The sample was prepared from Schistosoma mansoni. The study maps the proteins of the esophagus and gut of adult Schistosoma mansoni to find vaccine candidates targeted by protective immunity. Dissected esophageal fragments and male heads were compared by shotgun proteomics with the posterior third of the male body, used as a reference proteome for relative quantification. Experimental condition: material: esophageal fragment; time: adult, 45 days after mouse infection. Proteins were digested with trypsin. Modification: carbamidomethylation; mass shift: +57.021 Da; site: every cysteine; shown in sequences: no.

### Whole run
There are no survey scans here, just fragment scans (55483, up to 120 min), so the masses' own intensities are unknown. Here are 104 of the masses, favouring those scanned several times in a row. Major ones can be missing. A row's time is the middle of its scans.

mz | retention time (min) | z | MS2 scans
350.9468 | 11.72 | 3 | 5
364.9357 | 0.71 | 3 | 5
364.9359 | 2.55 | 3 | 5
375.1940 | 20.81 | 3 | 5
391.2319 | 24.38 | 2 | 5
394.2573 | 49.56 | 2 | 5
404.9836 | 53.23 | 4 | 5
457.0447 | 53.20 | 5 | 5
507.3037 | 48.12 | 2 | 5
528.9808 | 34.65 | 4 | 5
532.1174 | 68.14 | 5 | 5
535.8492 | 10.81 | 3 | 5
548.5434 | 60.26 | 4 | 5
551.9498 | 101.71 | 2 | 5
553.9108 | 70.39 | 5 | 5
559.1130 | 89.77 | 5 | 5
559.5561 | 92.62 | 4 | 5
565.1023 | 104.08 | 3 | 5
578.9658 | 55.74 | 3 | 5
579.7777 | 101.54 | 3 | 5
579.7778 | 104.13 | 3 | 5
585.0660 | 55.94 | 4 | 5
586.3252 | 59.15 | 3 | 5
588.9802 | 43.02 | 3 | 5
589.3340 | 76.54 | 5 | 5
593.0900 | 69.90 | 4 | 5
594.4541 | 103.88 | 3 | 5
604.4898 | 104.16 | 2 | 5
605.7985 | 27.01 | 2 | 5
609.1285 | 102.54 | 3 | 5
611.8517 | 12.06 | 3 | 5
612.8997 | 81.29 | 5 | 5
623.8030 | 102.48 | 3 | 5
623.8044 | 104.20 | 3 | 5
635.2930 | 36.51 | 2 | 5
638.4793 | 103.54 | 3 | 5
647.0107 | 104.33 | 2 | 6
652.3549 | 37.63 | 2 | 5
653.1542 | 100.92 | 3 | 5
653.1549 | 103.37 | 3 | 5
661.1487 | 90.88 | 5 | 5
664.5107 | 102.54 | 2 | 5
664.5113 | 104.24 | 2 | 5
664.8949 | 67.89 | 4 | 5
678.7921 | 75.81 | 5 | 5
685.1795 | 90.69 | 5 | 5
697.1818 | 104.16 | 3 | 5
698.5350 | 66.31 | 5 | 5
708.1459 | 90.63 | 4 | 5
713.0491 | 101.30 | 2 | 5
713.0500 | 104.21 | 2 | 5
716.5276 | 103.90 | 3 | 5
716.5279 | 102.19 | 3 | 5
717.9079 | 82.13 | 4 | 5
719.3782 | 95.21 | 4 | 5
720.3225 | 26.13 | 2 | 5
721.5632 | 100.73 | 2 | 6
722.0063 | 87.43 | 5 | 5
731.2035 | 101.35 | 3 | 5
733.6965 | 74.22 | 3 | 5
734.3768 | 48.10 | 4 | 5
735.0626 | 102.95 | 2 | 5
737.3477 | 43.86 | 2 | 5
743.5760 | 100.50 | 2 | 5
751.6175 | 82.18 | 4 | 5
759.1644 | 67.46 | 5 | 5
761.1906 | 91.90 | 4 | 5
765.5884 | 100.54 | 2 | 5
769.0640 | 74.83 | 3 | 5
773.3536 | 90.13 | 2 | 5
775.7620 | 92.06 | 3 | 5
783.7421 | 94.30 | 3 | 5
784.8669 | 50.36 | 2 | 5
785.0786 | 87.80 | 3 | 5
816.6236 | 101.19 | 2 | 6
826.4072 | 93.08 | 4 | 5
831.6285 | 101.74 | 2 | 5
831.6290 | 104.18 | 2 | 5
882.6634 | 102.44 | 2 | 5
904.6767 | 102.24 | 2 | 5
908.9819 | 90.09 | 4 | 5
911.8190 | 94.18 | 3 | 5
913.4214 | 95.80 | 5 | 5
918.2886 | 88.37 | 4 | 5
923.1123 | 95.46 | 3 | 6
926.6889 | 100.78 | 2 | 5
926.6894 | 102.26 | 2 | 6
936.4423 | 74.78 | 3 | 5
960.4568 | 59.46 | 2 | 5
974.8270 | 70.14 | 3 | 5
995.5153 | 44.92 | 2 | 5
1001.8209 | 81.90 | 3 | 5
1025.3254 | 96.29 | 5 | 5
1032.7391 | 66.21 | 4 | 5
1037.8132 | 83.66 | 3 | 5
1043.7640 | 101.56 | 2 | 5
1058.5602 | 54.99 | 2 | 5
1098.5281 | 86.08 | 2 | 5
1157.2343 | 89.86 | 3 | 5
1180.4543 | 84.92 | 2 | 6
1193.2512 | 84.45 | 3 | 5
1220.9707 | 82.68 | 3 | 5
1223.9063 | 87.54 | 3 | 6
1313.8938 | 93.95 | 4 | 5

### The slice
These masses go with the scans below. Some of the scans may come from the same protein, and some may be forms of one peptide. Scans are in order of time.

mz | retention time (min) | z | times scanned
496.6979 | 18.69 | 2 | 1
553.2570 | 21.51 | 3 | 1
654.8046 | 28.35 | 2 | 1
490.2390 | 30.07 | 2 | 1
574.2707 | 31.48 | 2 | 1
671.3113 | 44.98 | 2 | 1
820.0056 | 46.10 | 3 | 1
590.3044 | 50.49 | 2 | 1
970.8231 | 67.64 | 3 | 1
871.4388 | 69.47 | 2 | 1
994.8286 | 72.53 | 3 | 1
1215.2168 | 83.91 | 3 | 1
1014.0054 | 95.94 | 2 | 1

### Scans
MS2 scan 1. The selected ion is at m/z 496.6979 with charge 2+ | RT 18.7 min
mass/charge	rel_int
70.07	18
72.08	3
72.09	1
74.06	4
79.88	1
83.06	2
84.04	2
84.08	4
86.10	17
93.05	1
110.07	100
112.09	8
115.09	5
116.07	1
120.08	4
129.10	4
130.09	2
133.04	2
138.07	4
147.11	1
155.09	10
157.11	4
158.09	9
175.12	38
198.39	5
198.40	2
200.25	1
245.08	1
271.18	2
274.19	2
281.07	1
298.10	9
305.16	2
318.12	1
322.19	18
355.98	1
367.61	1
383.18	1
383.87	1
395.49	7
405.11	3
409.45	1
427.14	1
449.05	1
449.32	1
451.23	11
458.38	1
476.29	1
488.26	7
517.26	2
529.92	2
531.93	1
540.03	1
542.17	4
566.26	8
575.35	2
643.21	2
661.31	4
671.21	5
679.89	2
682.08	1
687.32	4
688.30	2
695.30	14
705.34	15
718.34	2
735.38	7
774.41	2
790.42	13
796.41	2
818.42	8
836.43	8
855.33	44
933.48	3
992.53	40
Matched peaks: y1 at 175.12, y2 at 322.19, y3 at 451.23, y4 at 566.26, y5 at 695.30, y6 at 855.33, b2 at 298.10, b3 at 427.14, b4 at 542.17, b5 at 671.21, y1-H2O at 157.11, y1-NH3 at 158.09, y2-NH3 at 305.16, a5 at 643.21, internal ED at 245.08, internal CED at 405.11, immonium E-H2O at 84.04, immonium H at 110.07, immonium R-NH3 at 112.09, immonium F at 120.08, immonium C(cam) at 133.04
Hits:
1) HCEDEFR - 0.99
Protein: NADH dehydrogenase [ubiquinone] 1 alpha subcomplex subunit 8 (G4VIB9)
Further peaks fit a co-eluting peptide: RTCVSTIR (2+), giving y4 at 476.29, b4 at 517.26, y5 at 575.35, b6 at 705.34, y6 at 735.38, b7 at 818.42, y7 at 836.43

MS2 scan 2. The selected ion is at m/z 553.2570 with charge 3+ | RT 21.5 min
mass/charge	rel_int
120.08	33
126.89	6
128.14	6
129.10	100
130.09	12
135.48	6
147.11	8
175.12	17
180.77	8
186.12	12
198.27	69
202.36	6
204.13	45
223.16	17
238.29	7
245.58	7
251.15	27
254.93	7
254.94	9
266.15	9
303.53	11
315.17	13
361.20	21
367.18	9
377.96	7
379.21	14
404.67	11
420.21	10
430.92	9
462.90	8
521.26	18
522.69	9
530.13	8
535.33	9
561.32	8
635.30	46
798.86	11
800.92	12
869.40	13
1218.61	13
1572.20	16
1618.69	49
Matched peaks: y2 at 204.13, y4 at 420.21, y5 at 521.26, y6 at 635.30, y8 at 869.40, b2 at 251.15, b3 at 379.21, y1-H2O at 129.10, y1-NH3 at 130.09, y2-H2O at 186.12, y3-H2O at 315.17, b3-H2O at 361.20, a2 at 223.16, immonium F at 120.08
Hits:
1) HLQHGTDSFNTSEGK - 0.99
Protein: Putative arf gtpase-activating protein (A0A3Q0KQ26)

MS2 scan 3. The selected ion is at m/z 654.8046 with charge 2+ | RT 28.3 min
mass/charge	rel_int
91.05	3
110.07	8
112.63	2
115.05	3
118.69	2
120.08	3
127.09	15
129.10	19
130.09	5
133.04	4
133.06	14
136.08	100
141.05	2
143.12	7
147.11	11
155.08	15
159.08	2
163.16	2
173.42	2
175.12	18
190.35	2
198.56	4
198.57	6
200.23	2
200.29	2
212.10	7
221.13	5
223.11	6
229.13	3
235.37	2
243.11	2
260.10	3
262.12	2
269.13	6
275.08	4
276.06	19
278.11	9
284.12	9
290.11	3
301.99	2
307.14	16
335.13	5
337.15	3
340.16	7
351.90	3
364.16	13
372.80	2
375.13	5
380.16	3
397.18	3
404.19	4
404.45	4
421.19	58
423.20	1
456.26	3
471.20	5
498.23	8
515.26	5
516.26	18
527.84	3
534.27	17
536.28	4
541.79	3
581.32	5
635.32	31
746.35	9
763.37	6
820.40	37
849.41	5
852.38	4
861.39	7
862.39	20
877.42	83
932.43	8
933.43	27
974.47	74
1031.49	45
Matched peaks: y1 at 147.11, y2 at 307.14, y3 at 364.16, y4 at 421.19, y5 at 534.27, y6 at 635.32, y7 at 763.37, y8 at 820.40, y9 at 877.42, y10 at 974.47, y11 at 1031.49, b2 at 115.05, b3 at 278.11, b4 at 335.13, y1-H2O at 129.10, y1-NH3 at 130.09, y2-NH3 at 290.11, y7-NH3 at 746.35, b3-H2O at 260.10, b6-H2O at 471.20, internal GP-CO at 127.09, internal GP at 155.08, internal GPG at 212.10, internal GGQ at 243.11, internal GPGG at 269.13, internal GGC at 275.08, internal PGGQ at 340.16, immonium C(cam) at 133.04, immonium Y at 136.08
Hits:
1) GGYGPGGQTIGGCK - 0.99
Protein: CCHC-type domain-containing protein (A0A3Q0KQC0)

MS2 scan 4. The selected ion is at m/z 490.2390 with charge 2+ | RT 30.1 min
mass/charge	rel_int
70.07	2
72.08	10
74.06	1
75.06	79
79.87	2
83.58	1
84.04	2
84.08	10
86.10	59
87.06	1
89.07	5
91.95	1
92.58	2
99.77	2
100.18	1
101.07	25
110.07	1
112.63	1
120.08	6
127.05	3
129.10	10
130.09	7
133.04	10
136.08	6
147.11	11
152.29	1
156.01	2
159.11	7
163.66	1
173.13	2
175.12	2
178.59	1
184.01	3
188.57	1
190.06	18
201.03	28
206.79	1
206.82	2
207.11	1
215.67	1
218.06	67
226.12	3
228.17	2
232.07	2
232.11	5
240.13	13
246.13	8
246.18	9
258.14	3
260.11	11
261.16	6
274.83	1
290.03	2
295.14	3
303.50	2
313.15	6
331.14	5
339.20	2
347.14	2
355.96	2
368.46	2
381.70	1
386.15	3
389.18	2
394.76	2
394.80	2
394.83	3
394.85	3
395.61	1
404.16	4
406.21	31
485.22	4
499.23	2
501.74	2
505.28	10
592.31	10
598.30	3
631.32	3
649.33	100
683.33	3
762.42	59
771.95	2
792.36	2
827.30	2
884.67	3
Matched peaks: y1 at 147.11, y2 at 246.18, y3 at 406.21, y4 at 505.28, y5 at 592.31, y6 at 649.33, y7 at 762.42, b2 at 218.06, b3 at 331.14, y1-H2O at 129.10, y1-NH3 at 130.09, y2-H2O at 228.17, y3-NH3 at 389.18, y6-H2O at 631.32, a2 at 190.06, internal VC-CO at 232.11, internal LGS-H2O at 240.13, internal LGS at 258.14, internal VC at 260.11, internal SVC at 347.14, internal GSVC at 404.16, immonium V at 72.08, immonium K-NH3 at 84.08, immonium L/I at 86.10, immonium C(cam) at 133.04
Hits:
1) GCLGSVCVK - 0.99
Protein: Dihydropteridine reductase (G4VCD7)

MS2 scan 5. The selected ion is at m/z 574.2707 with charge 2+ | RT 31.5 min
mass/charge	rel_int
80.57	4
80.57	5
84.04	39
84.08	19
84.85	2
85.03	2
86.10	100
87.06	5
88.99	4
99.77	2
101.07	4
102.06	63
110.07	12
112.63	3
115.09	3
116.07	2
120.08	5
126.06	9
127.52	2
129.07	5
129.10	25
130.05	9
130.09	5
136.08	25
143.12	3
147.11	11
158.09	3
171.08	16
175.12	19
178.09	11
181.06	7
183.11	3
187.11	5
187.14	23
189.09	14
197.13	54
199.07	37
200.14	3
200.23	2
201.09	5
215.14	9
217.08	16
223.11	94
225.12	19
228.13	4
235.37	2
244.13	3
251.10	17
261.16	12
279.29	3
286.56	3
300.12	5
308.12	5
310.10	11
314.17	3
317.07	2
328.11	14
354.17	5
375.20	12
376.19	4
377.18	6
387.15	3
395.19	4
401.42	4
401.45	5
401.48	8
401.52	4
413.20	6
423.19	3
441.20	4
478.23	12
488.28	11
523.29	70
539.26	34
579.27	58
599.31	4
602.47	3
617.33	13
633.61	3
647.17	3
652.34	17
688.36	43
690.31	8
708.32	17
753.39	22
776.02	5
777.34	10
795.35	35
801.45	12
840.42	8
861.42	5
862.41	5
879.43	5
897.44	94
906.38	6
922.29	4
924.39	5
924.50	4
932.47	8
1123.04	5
Matched peaks: y1 at 175.12, y3 at 376.19, y4 at 539.26, y5 at 652.34, y6 at 753.39, y7 at 840.42, y8 at 897.44, b2 at 251.10, b3 at 308.12, y1-NH3 at 158.09, y8-H2O at 879.43, a2 at 223.11, immonium L/I at 86.10, immonium N at 87.06, immonium Y at 136.08
Hits:
1) SYGSTLYSNR - 0.99
Protein: Putative arf gtpase-activating protein (A0A3Q0KQ26)
Further peaks fit a co-eluting peptide: ESEIAELNNK (2+), giving y1 at 147.11, b2 at 217.08, y2 at 261.16, y3 at 375.20, y4 at 488.28, y5 at 617.33, y6 at 688.36, y7 at 801.45

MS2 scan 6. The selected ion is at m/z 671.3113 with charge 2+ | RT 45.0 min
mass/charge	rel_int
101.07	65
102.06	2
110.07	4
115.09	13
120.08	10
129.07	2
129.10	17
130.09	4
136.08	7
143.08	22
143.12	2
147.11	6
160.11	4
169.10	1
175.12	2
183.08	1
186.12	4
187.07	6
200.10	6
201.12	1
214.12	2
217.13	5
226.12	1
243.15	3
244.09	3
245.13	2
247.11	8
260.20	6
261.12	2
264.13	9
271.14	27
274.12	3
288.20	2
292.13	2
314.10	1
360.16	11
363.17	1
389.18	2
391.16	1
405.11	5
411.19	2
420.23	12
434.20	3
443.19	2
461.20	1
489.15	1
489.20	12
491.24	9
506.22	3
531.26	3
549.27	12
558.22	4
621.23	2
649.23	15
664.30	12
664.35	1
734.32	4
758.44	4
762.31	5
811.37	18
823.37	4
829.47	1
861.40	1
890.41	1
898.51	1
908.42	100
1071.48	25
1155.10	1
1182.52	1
Matched peaks: y1 at 147.11, y2 at 260.20, y3 at 420.23, y4 at 549.27, y5 at 664.30, y6 at 811.37, y7 at 908.42, y8 at 1071.48, b2 at 143.08, b3 at 271.14, b4 at 434.20, b5 at 531.26, y1-H2O at 129.10, y1-NH3 at 130.09, y7-H2O at 890.41, y9-NH3 at 1182.52, a2 at 115.09, a3 at 243.15, internal AQ at 200.10, internal PF-CO at 217.13, internal PF at 245.13, internal YP at 261.12, internal QY-CO at 264.13, internal CI at 274.12, internal QY at 292.13, internal PFD at 360.16, internal AQY at 363.17, internal QYP at 389.18, internal DEC at 405.11, internal PFDE at 489.20, internal PFDEC at 649.23, internal PFDECI at 762.31, immonium Q at 101.07, immonium E at 102.06, immonium F at 120.08, immonium Y at 136.08
Hits:
1) AAQYPFDECIK - 0.99
Protein: NADH dehydrogenase [ubiquinone] 1 alpha subcomplex subunit 8 (G4VIB9)

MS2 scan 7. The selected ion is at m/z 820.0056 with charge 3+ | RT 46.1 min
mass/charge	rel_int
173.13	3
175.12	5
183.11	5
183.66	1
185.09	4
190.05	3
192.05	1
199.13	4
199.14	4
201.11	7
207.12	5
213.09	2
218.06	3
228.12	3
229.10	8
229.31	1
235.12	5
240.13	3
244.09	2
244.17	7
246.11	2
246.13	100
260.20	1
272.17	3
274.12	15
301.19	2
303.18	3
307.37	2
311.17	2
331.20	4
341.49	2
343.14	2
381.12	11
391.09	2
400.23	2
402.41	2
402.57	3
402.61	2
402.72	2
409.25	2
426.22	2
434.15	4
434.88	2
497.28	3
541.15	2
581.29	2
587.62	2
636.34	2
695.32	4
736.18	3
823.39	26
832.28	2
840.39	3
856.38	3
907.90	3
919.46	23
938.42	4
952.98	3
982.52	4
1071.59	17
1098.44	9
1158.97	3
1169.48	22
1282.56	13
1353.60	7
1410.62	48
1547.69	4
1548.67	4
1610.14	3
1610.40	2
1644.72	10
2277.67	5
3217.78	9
Matched peaks: y1 at 175.12, y2 at 303.18, y4 at 581.29, y5 at 695.32, y6 at 823.39, y7 at 938.42, y8 at 1098.44, y9 at 1169.48, y10 at 1282.56, y11 at 1353.60, y12 at 1410.62, y13 at 1547.69, y14 at 1644.72, b2 at 274.12, b3 at 434.15, a2 at 246.13, internal PH-CO at 207.12, internal CG at 218.06, internal PH at 235.12, internal DQ at 244.09, internal CGY at 381.12, internal CGYC at 541.15
Hits:
1) CICGYCPHGALACDQNFMQR - 0.99
Protein: CCHC-type domain-containing protein (A0A3Q0KQC0)

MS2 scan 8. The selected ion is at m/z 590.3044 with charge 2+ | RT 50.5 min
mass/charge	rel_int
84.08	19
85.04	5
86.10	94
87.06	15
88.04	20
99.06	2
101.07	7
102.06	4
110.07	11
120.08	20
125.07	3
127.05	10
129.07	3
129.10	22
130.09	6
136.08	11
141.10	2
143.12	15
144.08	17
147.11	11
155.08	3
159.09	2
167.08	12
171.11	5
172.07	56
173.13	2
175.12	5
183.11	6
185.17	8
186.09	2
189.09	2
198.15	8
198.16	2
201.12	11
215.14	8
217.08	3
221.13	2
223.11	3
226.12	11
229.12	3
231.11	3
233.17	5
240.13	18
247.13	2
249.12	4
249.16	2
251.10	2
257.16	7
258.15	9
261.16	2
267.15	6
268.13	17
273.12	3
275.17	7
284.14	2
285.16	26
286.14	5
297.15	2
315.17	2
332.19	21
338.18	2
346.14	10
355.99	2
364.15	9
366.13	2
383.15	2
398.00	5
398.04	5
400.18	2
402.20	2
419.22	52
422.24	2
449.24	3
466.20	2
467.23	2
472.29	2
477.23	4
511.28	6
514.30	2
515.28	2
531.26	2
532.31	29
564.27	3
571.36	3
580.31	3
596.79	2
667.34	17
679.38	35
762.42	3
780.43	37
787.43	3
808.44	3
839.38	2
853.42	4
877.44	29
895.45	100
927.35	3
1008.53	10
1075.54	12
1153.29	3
Matched peaks: y1 at 147.11, y2 at 275.17, y3 at 332.19, y4 at 419.22, y5 at 532.31, y6 at 679.38, y7 at 780.43, y8 at 895.45, y9 at 1008.53, b2 at 172.07, b3 at 285.16, b4 at 400.18, y1-H2O at 129.10, y1-NH3 at 130.09, y2-NH3 at 258.15, y3-NH3 at 315.17, y4-NH3 at 402.20, y5-H2O at 514.30, y5-NH3 at 515.28, y7-H2O at 762.42, y8-H2O at 877.44, b3-H2O at 267.15, b3-NH3 at 268.13, b4-NH3 at 383.15, a1 at 87.06, a2 at 144.08, a3 at 257.16, internal GL-CO at 143.12, internal GL at 171.11, internal LS-CO at 173.13, internal LS-H2O at 183.11, internal GQ at 186.09, internal DT-CO at 189.09, internal LS at 201.12, internal DT at 217.08, internal TF-CO at 221.13, internal LD at 229.12, internal TF-H2O at 231.11, internal FL-CO at 233.17, internal TF at 249.12, internal FL at 261.16, internal SGQ at 273.12, internal GLD at 286.14, internal DTF-H2O at 346.14, internal DTF at 364.15, internal TFLS at 449.24, internal LDTF at 477.23, immonium K-NH3 at 84.08, immonium L/I at 86.10, immonium D at 88.04, immonium Q at 101.07, immonium F at 120.08
Hits:
1) NGLDTFLSGQK - 0.99
Protein: Dihydropteridine reductase (G4VCD7)

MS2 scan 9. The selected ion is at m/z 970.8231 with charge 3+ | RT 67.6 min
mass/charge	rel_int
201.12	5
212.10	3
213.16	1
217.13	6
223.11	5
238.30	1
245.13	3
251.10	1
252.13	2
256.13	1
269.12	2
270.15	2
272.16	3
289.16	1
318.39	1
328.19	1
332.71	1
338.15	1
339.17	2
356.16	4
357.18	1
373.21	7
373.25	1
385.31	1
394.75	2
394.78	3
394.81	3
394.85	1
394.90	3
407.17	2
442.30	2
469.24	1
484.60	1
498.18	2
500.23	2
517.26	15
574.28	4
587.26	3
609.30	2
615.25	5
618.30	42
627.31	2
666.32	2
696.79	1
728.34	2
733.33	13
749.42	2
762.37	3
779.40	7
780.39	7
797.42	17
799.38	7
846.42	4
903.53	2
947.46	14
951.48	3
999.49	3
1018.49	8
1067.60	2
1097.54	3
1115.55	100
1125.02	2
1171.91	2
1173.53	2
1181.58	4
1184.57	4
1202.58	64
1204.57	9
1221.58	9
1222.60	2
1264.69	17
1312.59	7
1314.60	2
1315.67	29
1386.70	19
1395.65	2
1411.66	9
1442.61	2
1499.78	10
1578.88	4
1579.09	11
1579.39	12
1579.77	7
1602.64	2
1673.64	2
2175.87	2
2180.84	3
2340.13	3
Matched peaks: y2 at 289.16, y4 at 517.26, y5 at 618.30, y6 at 733.33, y7 at 846.42, y8 at 947.46, y9 at 1018.49, y10 at 1115.55, y11 at 1202.58, y12 at 1315.67, y13 at 1386.70, y14 at 1499.78, b2 at 201.12, b3 at 272.16, b7 at 627.31, b9 at 797.42, b14 at 1312.59, b15 at 1411.66, y4-NH3 at 500.23, y10-H2O at 1097.54, y11-H2O at 1184.57, b7-H2O at 609.30, b8-H2O at 666.32, b9-H2O at 779.40, b9-NH3 at 780.39, internal PN at 212.10, internal VL at 213.16, internal PAT-H2O at 252.13, internal SPA at 256.13, internal GPN at 269.12, internal PAT at 270.15, internal GPNS at 356.16, internal SPAT at 357.18, internal PNSGL at 469.24, internal PNGSCV at 615.25
Hits:
1) SLAGPNSGLPNGSCVLAISPATLDTPMNR - 0.99
Protein: Dihydropteridine reductase (G4VCD7)
Further peaks fit a co-eluting peptide: SYPFLEELNFACDCSESDKTFPEK (3+), giving b2 at 251.10, y3 at 373.21, y6 at 749.42, y8 at 951.48, y12 at 1442.61, y13 at 1602.64

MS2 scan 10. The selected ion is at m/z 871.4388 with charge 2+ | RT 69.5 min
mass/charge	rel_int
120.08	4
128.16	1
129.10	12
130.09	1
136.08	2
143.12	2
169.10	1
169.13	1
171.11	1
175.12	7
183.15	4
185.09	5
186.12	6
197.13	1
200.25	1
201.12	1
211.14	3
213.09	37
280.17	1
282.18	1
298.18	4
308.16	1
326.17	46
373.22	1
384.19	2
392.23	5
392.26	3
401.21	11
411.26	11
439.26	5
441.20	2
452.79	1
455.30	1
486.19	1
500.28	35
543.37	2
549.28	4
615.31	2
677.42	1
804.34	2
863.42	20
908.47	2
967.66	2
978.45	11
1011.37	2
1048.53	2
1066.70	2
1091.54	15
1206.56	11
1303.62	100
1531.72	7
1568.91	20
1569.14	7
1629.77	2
Matched peaks: y1 at 175.12, y3 at 401.21, y4 at 500.28, y5 at 615.31, y7 at 863.42, y8 at 978.45, y9 at 1091.54, y10 at 1206.56, y11 at 1303.62, y13 at 1531.72, b2 at 211.14, b3 at 326.17, b4 at 439.26, y3-NH3 at 384.19, b3-H2O at 308.16, a2 at 183.15, a3 at 298.18, a4 at 411.26, internal VP-CO at 169.13, internal PD-CO at 185.09, internal VP at 197.13, internal PD at 213.09, internal DLPD at 441.20, immonium F at 120.08
Hits:
1) IPDLPDLDTFDVPER - 0.99
Protein: NADH dehydrogenase [ubiquinone] 1 alpha subcomplex subunit 8 (G4VIB9)

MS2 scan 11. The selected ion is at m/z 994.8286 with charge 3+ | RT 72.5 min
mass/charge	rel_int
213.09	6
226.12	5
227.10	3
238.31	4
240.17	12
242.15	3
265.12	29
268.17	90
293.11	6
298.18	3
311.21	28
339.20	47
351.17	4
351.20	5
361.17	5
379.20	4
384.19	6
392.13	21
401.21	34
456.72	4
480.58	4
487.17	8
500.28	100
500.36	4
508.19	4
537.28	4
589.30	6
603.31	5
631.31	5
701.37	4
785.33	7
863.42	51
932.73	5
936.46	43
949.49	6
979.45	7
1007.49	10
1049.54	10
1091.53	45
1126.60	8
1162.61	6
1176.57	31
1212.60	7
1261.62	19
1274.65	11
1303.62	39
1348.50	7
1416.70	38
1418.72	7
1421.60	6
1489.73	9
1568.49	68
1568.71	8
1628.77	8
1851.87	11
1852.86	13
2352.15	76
Relative to scan 10, the neutral mass is about 1240.60 Da heavier. Shared peaks include scan 10's y3, y4, y7, y9 and y11.
Matched peaks: y3 at 401.21, y4 at 500.28, y7 at 863.42, y9 at 1091.53, y11 at 1303.62, y12 at 1416.70, y14 at 1628.77, y16++ at 949.49, y20 at 2352.15, y20++ at 1176.57, b2 at 293.11, b6 at 631.31, y3-NH3 at 384.19, a2 at 265.12, a6 at 603.31, internal PD at 213.09, internal EP at 227.10, internal GLA at 242.15, internal PGL at 268.17, internal PGLA at 339.20
Hits:
1) YEPGLAPMPERIPDLPDLDTFDVPER - 0.90
Protein: NADH dehydrogenase [ubiquinone] 1 alpha subcomplex subunit 8 (G4VIB9)

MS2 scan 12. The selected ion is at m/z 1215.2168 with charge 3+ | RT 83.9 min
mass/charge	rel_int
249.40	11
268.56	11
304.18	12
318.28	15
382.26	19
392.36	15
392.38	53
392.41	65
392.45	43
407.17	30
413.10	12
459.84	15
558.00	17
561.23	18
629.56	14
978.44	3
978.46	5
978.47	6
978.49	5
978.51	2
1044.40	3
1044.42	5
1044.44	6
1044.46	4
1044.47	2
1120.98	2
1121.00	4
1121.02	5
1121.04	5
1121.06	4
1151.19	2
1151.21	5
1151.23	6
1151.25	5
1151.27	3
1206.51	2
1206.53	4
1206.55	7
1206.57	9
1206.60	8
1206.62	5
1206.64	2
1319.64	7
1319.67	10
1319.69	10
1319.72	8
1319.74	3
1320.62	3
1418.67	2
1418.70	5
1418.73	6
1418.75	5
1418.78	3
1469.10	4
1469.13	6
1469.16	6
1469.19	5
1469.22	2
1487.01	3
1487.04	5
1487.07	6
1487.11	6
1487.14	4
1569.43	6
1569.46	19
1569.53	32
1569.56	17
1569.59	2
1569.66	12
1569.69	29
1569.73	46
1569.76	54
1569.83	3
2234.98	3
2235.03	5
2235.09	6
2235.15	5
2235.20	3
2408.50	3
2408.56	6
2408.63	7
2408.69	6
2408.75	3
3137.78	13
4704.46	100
Matched peaks: y9 at 978.47, y11 at 1206.60, y12 at 1319.67, y13 at 1418.73, y28++ at 1569.69, b3 at 407.17
Hits:
1) GYWVCSVDFQENPDADENVVIEVLESSSAQEK - 0.60
Protein: Dihydropteridine reductase (G4VCD7), if the peptide is right

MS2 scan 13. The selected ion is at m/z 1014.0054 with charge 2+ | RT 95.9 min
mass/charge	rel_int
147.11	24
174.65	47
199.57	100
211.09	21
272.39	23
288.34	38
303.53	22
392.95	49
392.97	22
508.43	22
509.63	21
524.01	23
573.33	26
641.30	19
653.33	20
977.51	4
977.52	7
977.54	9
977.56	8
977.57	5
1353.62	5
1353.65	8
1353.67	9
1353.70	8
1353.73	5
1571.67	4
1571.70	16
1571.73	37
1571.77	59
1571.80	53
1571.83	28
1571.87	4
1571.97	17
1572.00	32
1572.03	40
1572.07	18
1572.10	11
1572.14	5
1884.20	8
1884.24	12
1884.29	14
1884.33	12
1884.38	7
Matched peaks: -
Hits: not identified

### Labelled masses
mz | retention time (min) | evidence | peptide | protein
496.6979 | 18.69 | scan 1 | HCEDEFR | NADH dehydrogenase [ubiquinone] 1 alpha subcomplex subunit 8 (G4VIB9)
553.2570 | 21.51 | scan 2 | HLQHGTDSFNTSEGK | Putative arf gtpase-activating protein (A0A3Q0KQ26)
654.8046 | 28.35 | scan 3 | GGYGPGGQTIGGCK | CCHC-type domain-containing protein (A0A3Q0KQC0)
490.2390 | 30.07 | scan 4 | GCLGSVCVK | Dihydropteridine reductase (G4VCD7)
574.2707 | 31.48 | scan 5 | SYGSTLYSNR | Putative arf gtpase-activating protein (A0A3Q0KQ26)
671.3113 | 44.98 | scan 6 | AAQYPFDECIK | NADH dehydrogenase [ubiquinone] 1 alpha subcomplex subunit 8 (G4VIB9)
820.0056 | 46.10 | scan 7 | CICGYCPHGALACDQNFMQR | CCHC-type domain-containing protein (A0A3Q0KQC0)
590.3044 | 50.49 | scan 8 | NGLDTFLSGQK | Dihydropteridine reductase (G4VCD7)
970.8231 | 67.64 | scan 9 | SLAGPNSGLPNGSCVLAISPATLDTPMNR | Dihydropteridine reductase (G4VCD7)
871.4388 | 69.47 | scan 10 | IPDLPDLDTFDVPER | NADH dehydrogenase [ubiquinone] 1 alpha subcomplex subunit 8 (G4VIB9)
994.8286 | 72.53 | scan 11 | YEPGLAPMPERIPDLPDLDTFDVPER | NADH dehydrogenase [ubiquinone] 1 alpha subcomplex subunit 8 (G4VIB9)
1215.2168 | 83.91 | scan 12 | GYWVCSVDFQENPDADENVVIEVLESSSAQEK (uncertain) | Dihydropteridine reductase (G4VCD7), if the peptide is right
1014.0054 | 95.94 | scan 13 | no label | -

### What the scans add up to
- Scans 1, 6, 10 and 11: 4 peptides of NADH dehydrogenase [ubiquinone] 1 alpha subcomplex subunit 8 (G4VIB9). These scans cover residues 78-84, 105-115 and 141-166 of its 178 residues.
- Scans 2 and 5: 2 peptides of Putative arf gtpase-activating protein (A0A3Q0KQ26). These scans cover residues 345-354 and 367-381 of its 452 residues.
- Scans 3 and 7: 2 peptides of CCHC-type domain-containing protein (A0A3Q0KQC0). These scans cover residues 50-69 and 76-89 of its 171 residues.
- Scans 4, 8 and 9: 3 peptides of Dihydropteridine reductase (G4VCD7). These scans cover residues 13-21, 62-72 and 156-184 of its 236 residues. Scan 12 may belong here too.